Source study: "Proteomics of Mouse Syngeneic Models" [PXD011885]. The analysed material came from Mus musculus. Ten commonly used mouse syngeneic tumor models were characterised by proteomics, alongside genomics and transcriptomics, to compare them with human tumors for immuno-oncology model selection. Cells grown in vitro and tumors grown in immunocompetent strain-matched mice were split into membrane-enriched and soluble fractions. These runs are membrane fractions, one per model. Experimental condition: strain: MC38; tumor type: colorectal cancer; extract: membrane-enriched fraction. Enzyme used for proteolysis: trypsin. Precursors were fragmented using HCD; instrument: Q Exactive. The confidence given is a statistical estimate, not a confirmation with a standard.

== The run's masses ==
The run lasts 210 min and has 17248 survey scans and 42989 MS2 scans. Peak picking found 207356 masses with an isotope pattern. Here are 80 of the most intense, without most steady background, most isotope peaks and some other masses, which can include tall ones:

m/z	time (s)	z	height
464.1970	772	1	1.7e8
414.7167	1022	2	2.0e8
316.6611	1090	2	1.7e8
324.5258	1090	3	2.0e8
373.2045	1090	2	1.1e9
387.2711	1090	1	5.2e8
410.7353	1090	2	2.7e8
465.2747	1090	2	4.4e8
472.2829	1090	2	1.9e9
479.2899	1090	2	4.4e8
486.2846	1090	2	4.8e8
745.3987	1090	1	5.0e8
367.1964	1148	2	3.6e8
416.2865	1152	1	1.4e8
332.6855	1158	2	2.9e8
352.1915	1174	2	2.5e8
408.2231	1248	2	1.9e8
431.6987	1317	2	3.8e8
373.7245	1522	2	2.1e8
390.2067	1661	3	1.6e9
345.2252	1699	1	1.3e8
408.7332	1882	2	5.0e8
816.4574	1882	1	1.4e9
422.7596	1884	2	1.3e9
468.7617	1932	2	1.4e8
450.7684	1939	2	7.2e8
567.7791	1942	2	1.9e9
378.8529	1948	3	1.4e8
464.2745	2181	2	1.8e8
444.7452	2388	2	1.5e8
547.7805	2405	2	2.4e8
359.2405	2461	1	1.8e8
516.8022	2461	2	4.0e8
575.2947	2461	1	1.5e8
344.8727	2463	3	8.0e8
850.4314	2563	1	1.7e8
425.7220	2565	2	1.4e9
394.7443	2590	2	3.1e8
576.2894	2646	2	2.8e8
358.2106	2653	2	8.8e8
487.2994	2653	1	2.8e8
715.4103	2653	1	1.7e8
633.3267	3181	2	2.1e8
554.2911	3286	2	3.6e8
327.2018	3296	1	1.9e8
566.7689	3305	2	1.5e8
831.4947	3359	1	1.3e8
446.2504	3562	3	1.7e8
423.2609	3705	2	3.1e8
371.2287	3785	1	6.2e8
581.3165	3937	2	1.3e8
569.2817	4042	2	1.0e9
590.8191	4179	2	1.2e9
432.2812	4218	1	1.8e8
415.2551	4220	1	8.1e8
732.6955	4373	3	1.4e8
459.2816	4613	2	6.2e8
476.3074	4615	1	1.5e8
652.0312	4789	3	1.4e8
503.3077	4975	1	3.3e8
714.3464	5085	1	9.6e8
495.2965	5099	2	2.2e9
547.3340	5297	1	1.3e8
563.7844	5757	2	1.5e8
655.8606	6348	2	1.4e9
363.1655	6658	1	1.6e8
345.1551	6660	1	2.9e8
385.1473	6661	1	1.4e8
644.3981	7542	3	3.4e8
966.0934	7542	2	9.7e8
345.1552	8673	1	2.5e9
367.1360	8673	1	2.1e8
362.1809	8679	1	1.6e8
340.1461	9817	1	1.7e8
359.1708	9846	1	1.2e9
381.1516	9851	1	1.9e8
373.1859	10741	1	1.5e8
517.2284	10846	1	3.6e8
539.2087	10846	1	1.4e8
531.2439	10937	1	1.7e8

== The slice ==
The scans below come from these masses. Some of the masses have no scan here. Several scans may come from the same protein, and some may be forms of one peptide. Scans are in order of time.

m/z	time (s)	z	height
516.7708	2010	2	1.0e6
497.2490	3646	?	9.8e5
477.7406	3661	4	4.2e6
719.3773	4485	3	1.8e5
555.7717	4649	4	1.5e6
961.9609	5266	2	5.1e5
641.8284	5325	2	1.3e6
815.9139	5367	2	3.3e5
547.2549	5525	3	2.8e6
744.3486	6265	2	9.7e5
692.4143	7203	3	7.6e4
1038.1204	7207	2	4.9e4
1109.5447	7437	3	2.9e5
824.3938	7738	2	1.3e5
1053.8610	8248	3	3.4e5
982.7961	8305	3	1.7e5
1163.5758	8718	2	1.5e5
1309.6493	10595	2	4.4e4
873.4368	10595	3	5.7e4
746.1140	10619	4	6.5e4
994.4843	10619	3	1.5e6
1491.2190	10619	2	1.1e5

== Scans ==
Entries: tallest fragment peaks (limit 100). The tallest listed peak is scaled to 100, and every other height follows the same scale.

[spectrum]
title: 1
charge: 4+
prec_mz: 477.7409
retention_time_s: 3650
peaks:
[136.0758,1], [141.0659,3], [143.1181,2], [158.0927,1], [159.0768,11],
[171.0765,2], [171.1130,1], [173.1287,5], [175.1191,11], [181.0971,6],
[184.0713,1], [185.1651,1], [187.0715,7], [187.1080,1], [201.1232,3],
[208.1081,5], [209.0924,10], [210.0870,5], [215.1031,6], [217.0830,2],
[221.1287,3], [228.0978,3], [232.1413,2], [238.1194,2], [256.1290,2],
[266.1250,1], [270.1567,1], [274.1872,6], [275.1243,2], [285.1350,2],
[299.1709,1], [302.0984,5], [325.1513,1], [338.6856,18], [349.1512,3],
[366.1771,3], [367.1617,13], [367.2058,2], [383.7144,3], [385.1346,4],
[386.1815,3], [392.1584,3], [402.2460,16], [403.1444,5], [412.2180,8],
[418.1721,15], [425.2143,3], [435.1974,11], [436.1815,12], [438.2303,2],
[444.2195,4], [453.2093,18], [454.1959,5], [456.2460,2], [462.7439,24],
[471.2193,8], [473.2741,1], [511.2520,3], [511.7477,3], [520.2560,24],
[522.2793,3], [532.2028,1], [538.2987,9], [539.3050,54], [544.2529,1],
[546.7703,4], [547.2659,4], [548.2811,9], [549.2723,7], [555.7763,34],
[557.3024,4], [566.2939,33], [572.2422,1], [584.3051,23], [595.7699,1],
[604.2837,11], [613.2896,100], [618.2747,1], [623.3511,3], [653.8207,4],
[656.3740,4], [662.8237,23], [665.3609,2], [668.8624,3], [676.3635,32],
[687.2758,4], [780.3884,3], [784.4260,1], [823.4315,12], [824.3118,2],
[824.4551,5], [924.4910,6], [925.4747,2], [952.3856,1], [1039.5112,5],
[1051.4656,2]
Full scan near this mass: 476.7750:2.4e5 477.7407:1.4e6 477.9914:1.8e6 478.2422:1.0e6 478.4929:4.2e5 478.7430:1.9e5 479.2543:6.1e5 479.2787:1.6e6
Annotation:
175.1191 → y1
274.1872 → y2
402.2460 → y3
539.3050 → y4
270.1567 → y4++
676.3635 → y5
338.6856 → y5++
823.4315 → y6
412.2180 → y6++
462.7439 → y7++
1039.5112 → y8
520.2560 → y8++
555.7763 → y9++
613.2896 → y10++
662.8237 → y11++
471.2193 → b5
584.3051 → b6
158.0927 → y1-NH3
522.2793 → y4-NH3
511.2520 → y8-H2O++
511.7477 → y8-NH3++
546.7703 → y9-H2O++
547.2659 → y9-NH3++
604.2837 → y10-H2O++
653.8207 → y11-H2O++
208.1081 → b2-H2O
209.0924 → b2-NH3
366.1771 → b4-H2O
367.1617 → b4-NH3
453.2093 → b5-H2O
454.1959 → b5-NH3
566.2939 → b6-H2O
665.3609 → b7-H2O
780.3884 → b8-H2O
141.0659 → int(GT-H2O)
159.0768 → int(GT)
173.1287 → int(SL-CO)
187.0715 → int(DA)
187.1080 → int(VD-CO)
201.1232 → int(SL)
215.1031 → int(VD)
217.0830 → int(DT)
238.1194 → int(PGT-H2O)
256.1290 → int(PGT)
266.1250 → int(HQ)
275.1243 → int(HH)
285.1350 → int(FH)
302.0984 → int(DAD)
386.1815 → int(TFH)
403.1444 → int(DADT)
456.2460 → int(PGTSL)
Call: QPGTSLVDADTFHHQVR
Confidence: 99%

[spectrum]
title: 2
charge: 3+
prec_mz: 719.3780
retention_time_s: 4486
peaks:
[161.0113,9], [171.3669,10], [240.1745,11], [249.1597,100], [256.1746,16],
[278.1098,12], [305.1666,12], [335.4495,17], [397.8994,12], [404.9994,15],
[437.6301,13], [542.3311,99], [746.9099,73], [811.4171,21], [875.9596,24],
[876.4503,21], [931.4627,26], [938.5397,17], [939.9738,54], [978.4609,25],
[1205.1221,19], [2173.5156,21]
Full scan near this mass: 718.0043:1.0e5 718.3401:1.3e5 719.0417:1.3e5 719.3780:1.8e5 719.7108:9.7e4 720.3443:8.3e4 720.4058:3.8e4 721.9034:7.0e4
Annotation:
542.3311 → y5
746.9099 → y14++
811.4171 → y15++
875.9596 → y16++
939.9738 → y17++
931.4627 → y17-NH3++
249.1597 → a2
Call: YLQEEPRPPSDSTIPGIQK via the M+1 peak
Confidence: 90%

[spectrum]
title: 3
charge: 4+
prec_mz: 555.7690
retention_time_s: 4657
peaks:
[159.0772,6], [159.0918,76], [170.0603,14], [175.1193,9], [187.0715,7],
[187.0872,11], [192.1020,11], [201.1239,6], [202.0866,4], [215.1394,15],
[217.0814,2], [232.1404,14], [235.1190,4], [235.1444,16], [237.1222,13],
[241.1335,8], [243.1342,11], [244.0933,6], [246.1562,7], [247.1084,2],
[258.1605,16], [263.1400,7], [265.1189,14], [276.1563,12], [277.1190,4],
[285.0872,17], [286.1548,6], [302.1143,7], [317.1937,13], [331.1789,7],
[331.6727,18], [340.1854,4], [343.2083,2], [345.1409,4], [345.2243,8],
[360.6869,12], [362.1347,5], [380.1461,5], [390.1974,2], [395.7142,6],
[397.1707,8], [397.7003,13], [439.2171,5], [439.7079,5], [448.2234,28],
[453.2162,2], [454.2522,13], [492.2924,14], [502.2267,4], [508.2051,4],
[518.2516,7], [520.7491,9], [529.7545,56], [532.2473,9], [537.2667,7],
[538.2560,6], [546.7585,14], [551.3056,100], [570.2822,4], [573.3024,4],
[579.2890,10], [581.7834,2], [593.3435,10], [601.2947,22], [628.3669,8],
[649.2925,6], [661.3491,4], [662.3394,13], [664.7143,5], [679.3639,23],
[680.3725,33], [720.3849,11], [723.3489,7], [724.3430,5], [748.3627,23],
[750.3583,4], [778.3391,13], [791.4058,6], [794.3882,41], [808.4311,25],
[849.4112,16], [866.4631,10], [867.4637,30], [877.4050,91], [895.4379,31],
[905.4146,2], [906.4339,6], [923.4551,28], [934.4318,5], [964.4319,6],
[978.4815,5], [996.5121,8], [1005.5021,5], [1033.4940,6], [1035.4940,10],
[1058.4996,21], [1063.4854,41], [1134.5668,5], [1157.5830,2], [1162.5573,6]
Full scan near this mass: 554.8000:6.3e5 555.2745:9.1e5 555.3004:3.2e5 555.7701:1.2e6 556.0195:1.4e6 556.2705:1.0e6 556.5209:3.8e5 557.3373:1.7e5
Annotation:
175.1193 → y1
246.1562 → y2
317.1937 → y3
454.2522 → y4
551.3056 → y5
276.1563 → y5++
679.3639 → y6
340.1854 → y6++
794.3882 → y7
397.7003 → y7++
895.4379 → y8
448.2234 → y8++
1058.4996 → y9
529.7545 → y9++
579.2890 → y10++
343.2083 → b3
601.2947 → b5
748.3627 → b6
877.4050 → b7
1063.4854 → b8
532.2473 → b8++
1162.5573 → b9
581.7834 → b9++
662.3394 → y6-NH3
331.6727 → y6-NH3++
439.2171 → y8-H2O++
439.7079 → y8-NH3++
520.7491 → y9-H2O++
570.2822 → y10-H2O++
573.3024 → a5
849.4112 → a7
1035.4940 → a8
217.0814 → int(TD)
235.1190 → int(PH)
235.1444 → int(VY-CO)
237.1222 → int(YT-CO)
244.0933 → int(DQ)
247.1084 → int(YT-H2O)
258.1605 → int(WV-CO)
263.1400 → int(VY)
265.1189 → int(YT)
277.1190 → int(EF)
286.1548 → int(WV)
345.1409 → int(TDQ)
362.1347 → int(YTD-H2O)
380.1461 → int(YTD)
502.2267 → int(SREE)
508.2051 → int(YTDQ)
159.0918 → Imm-W
Call: VSREEFEWVYTDQPHAAR
Confidence: 99%

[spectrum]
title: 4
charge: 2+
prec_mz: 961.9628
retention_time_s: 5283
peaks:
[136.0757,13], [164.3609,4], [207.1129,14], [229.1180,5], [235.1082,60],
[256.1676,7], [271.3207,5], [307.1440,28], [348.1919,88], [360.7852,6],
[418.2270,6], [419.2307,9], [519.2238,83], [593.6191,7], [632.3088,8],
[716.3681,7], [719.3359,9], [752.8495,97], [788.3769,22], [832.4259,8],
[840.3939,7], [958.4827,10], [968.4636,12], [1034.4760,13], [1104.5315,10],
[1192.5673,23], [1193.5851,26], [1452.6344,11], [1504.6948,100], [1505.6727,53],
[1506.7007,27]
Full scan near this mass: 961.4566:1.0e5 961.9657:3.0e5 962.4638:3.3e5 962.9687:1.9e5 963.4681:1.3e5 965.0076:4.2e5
Annotation:
307.1440 → y2
519.2238 → y4
632.3088 → y5
719.3359 → y6
832.4259 → y7
1034.4760 → y9
1504.6948 → y14
752.8495 → y14++
788.3769 → y15++
235.1082 → b2
348.1919 → b3
419.2307 → b4
207.1129 → a2
229.1180 → int(DL)
256.1676 → int(ALA)
136.0757 → Imm-Y
Call: YALAPGSQTSDLSLPDC[+57.0215]K
Confidence: 99%

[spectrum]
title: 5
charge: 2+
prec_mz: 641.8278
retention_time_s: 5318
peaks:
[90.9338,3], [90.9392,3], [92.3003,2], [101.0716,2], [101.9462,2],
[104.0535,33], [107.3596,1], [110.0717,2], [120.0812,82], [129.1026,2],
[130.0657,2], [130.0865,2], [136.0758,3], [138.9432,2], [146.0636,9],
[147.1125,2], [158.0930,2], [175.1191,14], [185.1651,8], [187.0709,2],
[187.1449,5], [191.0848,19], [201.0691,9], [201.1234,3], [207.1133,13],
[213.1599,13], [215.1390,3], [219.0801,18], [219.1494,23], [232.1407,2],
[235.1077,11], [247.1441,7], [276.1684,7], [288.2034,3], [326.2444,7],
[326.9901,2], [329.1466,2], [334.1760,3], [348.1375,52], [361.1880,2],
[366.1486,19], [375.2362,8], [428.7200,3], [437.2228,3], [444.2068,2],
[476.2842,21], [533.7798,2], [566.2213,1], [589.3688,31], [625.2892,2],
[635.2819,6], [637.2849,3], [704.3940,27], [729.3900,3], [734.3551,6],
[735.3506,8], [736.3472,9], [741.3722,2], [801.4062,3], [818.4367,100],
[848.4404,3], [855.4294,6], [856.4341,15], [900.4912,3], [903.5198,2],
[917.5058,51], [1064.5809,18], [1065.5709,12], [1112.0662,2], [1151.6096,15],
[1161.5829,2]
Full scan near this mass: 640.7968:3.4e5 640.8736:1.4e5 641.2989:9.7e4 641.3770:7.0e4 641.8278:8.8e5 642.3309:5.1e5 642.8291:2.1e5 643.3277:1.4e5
Annotation:
175.1191 → y1
276.1684 → y2
375.2362 → y3
476.2842 → y4
589.3688 → y5
704.3940 → y6
818.4367 → y7
917.5058 → y8
1064.5809 → y9
1151.6096 → y10
219.0801 → b2
366.1486 → b3
158.0930 → y1-NH3
801.4062 → y7-NH3
201.0691 → b2-H2O
348.1375 → b3-H2O
191.0848 → a2
187.1449 → int(LT-CO)
201.1234 → int(TV)
207.1133 → int(SF-CO)
215.1390 → int(LT)
219.1494 → int(FV-CO)
235.1077 → int(SF)
247.1441 → int(FV)
329.1466 → int(VND)
334.1760 → int(SFV)
361.1880 → int(FVN)
444.2068 → int(NDLT)
104.0535 → Imm-M
120.0812 → Imm-F
Call: MSFVNDLTVTR
Confidence: 99%

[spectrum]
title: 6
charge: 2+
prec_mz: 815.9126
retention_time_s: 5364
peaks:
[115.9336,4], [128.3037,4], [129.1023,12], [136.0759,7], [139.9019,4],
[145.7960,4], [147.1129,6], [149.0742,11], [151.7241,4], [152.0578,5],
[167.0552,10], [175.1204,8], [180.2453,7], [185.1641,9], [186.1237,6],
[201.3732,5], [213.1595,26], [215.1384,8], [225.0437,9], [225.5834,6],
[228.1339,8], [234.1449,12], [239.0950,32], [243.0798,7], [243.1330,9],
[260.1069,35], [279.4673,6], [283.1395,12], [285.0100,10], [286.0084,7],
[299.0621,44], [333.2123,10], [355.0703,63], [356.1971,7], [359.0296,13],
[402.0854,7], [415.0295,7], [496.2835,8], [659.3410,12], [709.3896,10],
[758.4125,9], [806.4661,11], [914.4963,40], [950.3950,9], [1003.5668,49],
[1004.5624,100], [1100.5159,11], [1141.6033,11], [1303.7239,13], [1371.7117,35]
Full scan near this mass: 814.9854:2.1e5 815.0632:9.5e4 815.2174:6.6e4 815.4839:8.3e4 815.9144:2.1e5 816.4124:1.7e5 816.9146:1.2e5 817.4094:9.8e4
Annotation:
147.1129 → y1
234.1449 → y2
333.2123 → y3
496.2835 → y4
659.3410 → y5
758.4125 → y6
914.4963 → y8
1371.7117 → y12
260.1069 → b2
129.1023 → y1-H2O
243.0798 → b2-NH3
136.0759 → Imm-Y
Call: MQTENLGVVYYVSK
Confidence: 99%

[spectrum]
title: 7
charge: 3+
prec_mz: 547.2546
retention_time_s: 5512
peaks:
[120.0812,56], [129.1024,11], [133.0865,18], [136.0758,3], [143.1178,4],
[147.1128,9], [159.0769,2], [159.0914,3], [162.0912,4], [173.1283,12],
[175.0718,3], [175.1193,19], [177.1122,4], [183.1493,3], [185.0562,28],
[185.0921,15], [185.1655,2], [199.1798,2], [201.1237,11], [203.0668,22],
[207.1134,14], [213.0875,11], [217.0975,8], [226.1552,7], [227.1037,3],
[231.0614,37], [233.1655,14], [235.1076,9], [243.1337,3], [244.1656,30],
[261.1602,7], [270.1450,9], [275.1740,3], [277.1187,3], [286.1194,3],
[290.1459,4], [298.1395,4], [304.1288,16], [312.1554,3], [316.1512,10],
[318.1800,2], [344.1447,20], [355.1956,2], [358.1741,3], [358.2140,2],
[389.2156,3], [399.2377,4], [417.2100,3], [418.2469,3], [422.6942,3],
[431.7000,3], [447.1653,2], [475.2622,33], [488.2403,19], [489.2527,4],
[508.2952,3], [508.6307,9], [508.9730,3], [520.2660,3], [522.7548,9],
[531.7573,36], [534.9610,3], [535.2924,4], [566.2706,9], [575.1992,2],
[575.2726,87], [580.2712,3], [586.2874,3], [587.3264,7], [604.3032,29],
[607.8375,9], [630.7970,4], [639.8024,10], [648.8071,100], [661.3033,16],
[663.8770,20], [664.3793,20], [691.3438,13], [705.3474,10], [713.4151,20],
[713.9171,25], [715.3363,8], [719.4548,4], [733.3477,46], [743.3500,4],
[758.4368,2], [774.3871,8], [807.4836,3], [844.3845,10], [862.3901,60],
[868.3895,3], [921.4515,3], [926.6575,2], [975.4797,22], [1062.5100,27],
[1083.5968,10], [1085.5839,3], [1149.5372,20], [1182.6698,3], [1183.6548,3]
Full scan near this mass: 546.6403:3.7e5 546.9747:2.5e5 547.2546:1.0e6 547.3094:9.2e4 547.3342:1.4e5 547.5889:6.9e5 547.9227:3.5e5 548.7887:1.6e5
Annotation:
175.1193 → y1
290.1459 → y2
475.2622 → y4
604.3032 → y5
733.3477 → y6
862.3901 → y7
431.7000 → y7++
975.4797 → y8
488.2403 → y8++
1062.5100 → y9
531.7573 → y9++
1149.5372 → y10
575.2726 → y10++
648.8071 → y11++
705.3474 → y12++
231.0614 → b2
344.1447 → b3
715.3363 → y6-H2O
358.1741 → y6-H2O++
844.3845 → y7-H2O
422.6942 → y7-H2O++
522.7548 → y9-H2O++
566.2706 → y10-H2O++
639.8024 → y11-H2O++
203.0668 → a2
316.1512 → a3
173.1283 → int(SL-CO)
175.0718 → int(SS)
201.1237 → int(SL)
207.1134 → int(FS-CO)
217.0975 → int(FS-H2O)
233.1655 → int(IF-CO)
235.1076 → int(FS)
243.1337 → int(LE)
261.1602 → int(IF)
120.0812 → Imm-F
Call: DDIFSSLEEEGKDR
Confidence: 99%

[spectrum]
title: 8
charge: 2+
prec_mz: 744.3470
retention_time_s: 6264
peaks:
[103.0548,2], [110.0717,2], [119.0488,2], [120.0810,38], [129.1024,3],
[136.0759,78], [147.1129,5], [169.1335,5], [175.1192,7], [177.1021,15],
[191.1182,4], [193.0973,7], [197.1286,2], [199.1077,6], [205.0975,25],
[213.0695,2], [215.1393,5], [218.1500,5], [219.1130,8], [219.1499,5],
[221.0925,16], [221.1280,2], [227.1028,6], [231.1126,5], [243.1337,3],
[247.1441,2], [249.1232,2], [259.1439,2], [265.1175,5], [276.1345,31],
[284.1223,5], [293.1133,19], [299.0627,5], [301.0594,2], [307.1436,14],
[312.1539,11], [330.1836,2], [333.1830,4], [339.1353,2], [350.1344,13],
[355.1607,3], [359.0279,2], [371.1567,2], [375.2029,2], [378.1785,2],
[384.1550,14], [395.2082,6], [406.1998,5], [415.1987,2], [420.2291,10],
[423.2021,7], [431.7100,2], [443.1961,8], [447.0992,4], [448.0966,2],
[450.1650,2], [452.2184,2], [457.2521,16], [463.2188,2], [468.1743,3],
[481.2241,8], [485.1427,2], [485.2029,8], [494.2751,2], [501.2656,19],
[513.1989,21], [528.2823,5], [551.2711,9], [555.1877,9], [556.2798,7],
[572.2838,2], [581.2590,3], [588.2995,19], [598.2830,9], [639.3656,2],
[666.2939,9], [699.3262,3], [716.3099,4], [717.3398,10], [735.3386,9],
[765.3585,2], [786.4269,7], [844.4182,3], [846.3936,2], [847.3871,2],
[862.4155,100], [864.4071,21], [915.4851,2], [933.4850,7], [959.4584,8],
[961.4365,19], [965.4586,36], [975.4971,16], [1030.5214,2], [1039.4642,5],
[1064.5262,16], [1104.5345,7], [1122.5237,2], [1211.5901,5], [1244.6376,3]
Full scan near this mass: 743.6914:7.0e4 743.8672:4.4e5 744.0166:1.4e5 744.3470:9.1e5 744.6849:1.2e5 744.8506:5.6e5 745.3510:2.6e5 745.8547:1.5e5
Annotation:
147.1129 → y1
307.1436 → y2
420.2291 → y3
551.2711 → y4
666.2939 → y5
765.3585 → y6
862.4155 → y7
431.7100 → y7++
975.4971 → y8
1104.5345 → y9
221.0925 → b2
384.1550 → b3
513.1989 → b4
129.1024 → y1-H2O
844.4182 → y7-H2O
423.2021 → y7-NH3++
193.0973 → a2
485.2029 → a4
735.3386 → prec-H2O++
312.1539 → int(PVD)
350.1344 → int(GYE)
406.1998 → int(YEI)
443.1961 → int(PVDM)
463.2188 → int(GYEI)
556.2798 → int(PVDML)
716.3099 → int(PVDMLC[+57.0215])
136.0759 → Imm-Y
Call: YGYEIPVDMLC[+57.0215]K
Confidence: 90%

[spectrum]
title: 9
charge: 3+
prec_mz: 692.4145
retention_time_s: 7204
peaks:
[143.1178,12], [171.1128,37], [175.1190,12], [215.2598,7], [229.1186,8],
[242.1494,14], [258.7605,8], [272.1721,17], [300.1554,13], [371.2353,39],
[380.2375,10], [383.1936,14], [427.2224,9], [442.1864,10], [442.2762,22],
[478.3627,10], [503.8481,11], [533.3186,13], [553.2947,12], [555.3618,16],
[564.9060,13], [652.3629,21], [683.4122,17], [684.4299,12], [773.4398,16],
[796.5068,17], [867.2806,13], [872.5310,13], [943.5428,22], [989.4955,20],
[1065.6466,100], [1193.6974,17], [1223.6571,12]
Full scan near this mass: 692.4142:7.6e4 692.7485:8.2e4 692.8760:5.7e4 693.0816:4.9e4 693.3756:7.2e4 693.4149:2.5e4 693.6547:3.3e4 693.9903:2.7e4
Annotation:
175.1190 → y1
272.1721 → y2
371.2353 → y3
442.2762 → y4
555.3618 → y5
683.4122 → y6
796.5068 → y7
1065.6466 → y10
533.3186 → y10++
1193.6974 → y11
171.1128 → b2
300.1554 → b3
553.2947 → b6-H2O
652.3629 → b7-H2O
143.1178 → a2
229.1186 → int(VE)
242.1494 → int(IQ)
Call: AVEVATVVIQPTALQLAVPR
Confidence: 99%

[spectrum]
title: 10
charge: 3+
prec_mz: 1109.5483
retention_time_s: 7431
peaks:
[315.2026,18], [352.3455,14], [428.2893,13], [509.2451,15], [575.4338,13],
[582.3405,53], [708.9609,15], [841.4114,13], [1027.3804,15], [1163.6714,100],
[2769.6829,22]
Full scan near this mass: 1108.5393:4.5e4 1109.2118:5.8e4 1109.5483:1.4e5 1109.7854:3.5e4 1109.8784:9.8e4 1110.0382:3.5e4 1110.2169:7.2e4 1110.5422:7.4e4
Annotation:
315.2026 → y3
428.2893 → y4
1163.6714 → y12
582.3405 → y12++
Call: ATEGGGEALSGGPEC[+57.0215]EVPLMGYPGPSLQGVLPAK via the M+1 peak
Confidence: 60%

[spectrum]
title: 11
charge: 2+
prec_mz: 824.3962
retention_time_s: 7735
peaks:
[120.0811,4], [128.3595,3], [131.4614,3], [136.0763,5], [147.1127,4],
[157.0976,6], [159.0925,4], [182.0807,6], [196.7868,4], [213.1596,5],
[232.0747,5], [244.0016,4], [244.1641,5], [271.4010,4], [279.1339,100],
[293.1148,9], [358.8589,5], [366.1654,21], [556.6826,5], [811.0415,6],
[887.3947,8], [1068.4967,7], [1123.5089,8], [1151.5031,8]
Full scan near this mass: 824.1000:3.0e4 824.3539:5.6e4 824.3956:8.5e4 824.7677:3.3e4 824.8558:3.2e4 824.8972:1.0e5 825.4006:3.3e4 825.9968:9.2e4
Annotation:
182.0807 → y1
279.1339 → y2
366.1654 → y3
213.1596 → b2
1068.4967 → b9
120.0811 → Imm-F
136.0763 → Imm-Y
Call: VLYDFVTDDTISPY
Confidence: 90%

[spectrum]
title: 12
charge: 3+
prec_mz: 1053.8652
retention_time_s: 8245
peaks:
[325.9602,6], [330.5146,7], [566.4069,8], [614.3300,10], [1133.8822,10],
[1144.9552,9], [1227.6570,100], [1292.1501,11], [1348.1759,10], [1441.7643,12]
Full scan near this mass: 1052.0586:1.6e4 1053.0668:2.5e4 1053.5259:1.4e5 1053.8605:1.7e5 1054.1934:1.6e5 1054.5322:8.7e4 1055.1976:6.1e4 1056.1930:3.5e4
Annotation:
1227.6570 → y11
614.3300 → y11++
Call: FANHSVNPNC[+57.0215]YAKVVMVNGDHRIGIFAK via the M+1 peak
Confidence: 35%
Runners-up: FAN[+0.9840]HSVNPNC[+57.0215]YAKVVMVNGDHRIGIFAK (prob. 5%); FANHSVNPN[+0.9840]C[+57.0215]YAKVVMVNGDHRIGIFAK (prob. 5%); FANHSVNPNC[+57.0215]YAKVVMVN[+0.9840]GDHRIGIFAK (prob. 5%)
Either deamidation, or the instrument picked a heavier isotope.

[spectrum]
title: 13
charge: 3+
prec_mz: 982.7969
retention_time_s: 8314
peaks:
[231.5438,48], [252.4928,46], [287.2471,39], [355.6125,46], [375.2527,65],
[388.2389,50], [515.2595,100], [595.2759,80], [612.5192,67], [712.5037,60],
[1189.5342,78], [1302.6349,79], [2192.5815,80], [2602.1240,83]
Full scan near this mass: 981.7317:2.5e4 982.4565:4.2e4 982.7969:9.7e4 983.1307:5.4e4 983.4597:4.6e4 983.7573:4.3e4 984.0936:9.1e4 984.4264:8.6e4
Annotation:
515.2595 → y4
1189.5342 → y10
595.2759 → y10++
1302.6349 → y11
Call: PSASC[+57.0215]DVLLDDIEDIISQEDSKPQDR via the M+1 peak
Confidence: 60%

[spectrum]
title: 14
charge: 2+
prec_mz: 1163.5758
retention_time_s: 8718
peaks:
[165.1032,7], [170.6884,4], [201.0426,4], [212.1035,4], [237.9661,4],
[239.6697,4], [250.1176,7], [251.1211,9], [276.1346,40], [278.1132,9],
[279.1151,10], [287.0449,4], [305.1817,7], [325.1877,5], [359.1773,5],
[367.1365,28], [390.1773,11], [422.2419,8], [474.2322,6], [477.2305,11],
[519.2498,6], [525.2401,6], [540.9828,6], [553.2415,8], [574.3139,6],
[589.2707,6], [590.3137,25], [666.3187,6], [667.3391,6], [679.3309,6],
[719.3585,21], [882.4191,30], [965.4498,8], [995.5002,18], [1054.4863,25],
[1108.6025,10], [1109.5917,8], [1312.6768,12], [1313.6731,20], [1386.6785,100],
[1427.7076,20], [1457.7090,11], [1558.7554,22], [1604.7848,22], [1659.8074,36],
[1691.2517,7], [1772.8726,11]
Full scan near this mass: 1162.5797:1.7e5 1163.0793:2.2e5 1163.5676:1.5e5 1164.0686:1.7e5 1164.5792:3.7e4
Annotation:
305.1817 → y3
477.2305 → y5
590.3137 → y6
719.3585 → y7
882.4191 → y8
995.5002 → y9
1312.6768 → y12
1427.7076 → y13
1558.7554 → y14
1659.8074 → y15
1772.8726 → y16
276.1346 → b2
390.1773 → b3
553.2415 → b4
666.3187 → b5
250.1176 → int(NY-CO)
278.1132 → int(NY)
1313.6731 → y12 isotope
Call: FQNYLTMDGFLLYELGDTGK via the M+1 peak
Confidence: 90%

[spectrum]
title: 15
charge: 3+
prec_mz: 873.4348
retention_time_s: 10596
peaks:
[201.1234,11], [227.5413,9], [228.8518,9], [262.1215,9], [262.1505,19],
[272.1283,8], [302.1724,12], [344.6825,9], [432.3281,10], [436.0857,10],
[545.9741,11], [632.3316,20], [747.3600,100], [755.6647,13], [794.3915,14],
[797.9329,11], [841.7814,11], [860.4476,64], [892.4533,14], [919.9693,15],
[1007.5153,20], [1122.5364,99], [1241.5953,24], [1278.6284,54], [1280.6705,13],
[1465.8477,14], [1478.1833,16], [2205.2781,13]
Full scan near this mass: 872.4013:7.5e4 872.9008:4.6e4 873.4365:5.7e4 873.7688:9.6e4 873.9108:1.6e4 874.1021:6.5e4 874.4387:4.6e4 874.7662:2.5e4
Annotation:
262.1505 → y2
632.3316 → y5
747.3600 → y6
860.4476 → y7
1007.5153 → y8
1122.5364 → y9
1278.6284 → y11
201.1234 → b2
302.1724 → b3
1241.5953 → b12
Call: SLTLGYMAEAFGVGVDFIDQELSR
Confidence: 90%

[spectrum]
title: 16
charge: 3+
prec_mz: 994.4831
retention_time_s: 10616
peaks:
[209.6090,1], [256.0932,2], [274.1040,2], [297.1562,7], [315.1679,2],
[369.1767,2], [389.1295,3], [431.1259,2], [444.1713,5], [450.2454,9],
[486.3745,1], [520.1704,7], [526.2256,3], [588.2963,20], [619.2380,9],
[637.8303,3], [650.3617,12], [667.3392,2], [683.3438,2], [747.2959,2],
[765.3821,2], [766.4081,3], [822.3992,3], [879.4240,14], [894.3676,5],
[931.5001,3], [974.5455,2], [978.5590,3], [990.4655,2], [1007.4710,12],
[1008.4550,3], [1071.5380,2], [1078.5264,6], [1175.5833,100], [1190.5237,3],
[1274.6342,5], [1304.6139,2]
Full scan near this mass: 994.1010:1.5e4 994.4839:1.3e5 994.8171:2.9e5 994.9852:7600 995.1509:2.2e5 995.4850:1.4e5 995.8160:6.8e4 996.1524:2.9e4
Annotation:
450.2454 → y3
650.3617 → y5
765.3821 → y6
822.3992 → y7
879.4240 → y8
1007.4710 → y9
1078.5264 → y10
1175.5833 → y11
588.2963 → y11++
1274.6342 → y12
637.8303 → y12++
274.1040 → b3
389.1295 → b4
520.1704 → b5
619.2380 → b6
747.2959 → b7
894.3676 → b8
990.4655 → y9-NH3
256.0932 → b3-H2O
1190.5237 → b11-H2O
297.1562 → int(PAQ)
315.1679 → int(INS)
526.2256 → int(PAQGGD)
Call: DASDMVQFINSILDGTVPAQGGDSIFQR
Confidence: 99%

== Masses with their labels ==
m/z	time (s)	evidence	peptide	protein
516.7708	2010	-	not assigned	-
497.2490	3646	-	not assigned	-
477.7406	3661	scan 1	QPGTSLVDADTFHHQVR	Emd
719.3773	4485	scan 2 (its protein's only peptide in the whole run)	YLQEEPRPPSDSTIPGIQK via the M+1 peak	Cdkal1 (rests on one peptide)
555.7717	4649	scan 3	VSREEFEWVYTDQPHAAR	Degs1
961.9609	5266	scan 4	YALAPGSQTSDLSLPDC[+57.0215]K	H2-K1
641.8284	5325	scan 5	MSFVNDLTVTR	Apmap
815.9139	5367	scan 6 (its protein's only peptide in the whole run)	MQTENLGVVYYVSK	Dnajb14 (rests on one peptide)
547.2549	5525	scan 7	DDIFSSLEEEGKDR	Emd
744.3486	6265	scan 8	YGYEIPVDMLC[+57.0215]K	Psma6
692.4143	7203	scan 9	AVEVATVVIQPTALQLAVPR	Ptgfrn
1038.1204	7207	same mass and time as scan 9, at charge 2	AVEVATVVIQPTALQLAVPR	Ptgfrn
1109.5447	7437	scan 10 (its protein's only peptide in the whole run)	ATEGGGEALSGGPEC[+57.0215]EVPLMGYPGPSLQGVLPAK via the M+1 peak (uncertain)	Vasn, if the peptide is right (rests on one peptide)
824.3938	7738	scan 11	VLYDFVTDDTISPY	Degs1
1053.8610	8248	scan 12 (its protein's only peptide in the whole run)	FANHSVNPNC[+57.0215]YAKVVMVNGDHRIGIFAK via the M+1 peak (only a guess)	Ezh1, if the peptide is right (rests on one peptide)
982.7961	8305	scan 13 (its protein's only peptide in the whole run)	PSASC[+57.0215]DVLLDDIEDIISQEDSKPQDR via the M+1 peak (uncertain)	Cdkal1, if the peptide is right (rests on one peptide)
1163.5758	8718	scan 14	FQNYLTMDGFLLYELGDTGK via the M+1 peak	Tmx3
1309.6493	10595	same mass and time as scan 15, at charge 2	SLTLGYMAEAFGVGVDFIDQELSR	Psmd6
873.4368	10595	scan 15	SLTLGYMAEAFGVGVDFIDQELSR	Psmd6
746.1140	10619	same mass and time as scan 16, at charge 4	DASDMVQFINSILDGTVPAQGGDSIFQR	Tmx3
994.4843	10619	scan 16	DASDMVQFINSILDGTVPAQGGDSIFQR	Tmx3
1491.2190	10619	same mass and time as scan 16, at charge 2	DASDMVQFINSILDGTVPAQGGDSIFQR	Tmx3

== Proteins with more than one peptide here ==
- Scans 1 and 7: 2 peptides of Emerin (Emd, O08579). These scans cover residues 120-150 of its 259 residues.
- Scans 3 and 11: 2 peptides of Sphingolipid delta(4)-desaturase DES1 (Degs1, O09005). These scans cover residues 5-22 and 296-309 of its 323 residues.
- Scans 14 and 16: 2 peptides of Protein disulfide-isomerase TMX3 (Tmx3, Q8BXZ1). These scans cover residues 231-250 and 331-358 of its 456 residues.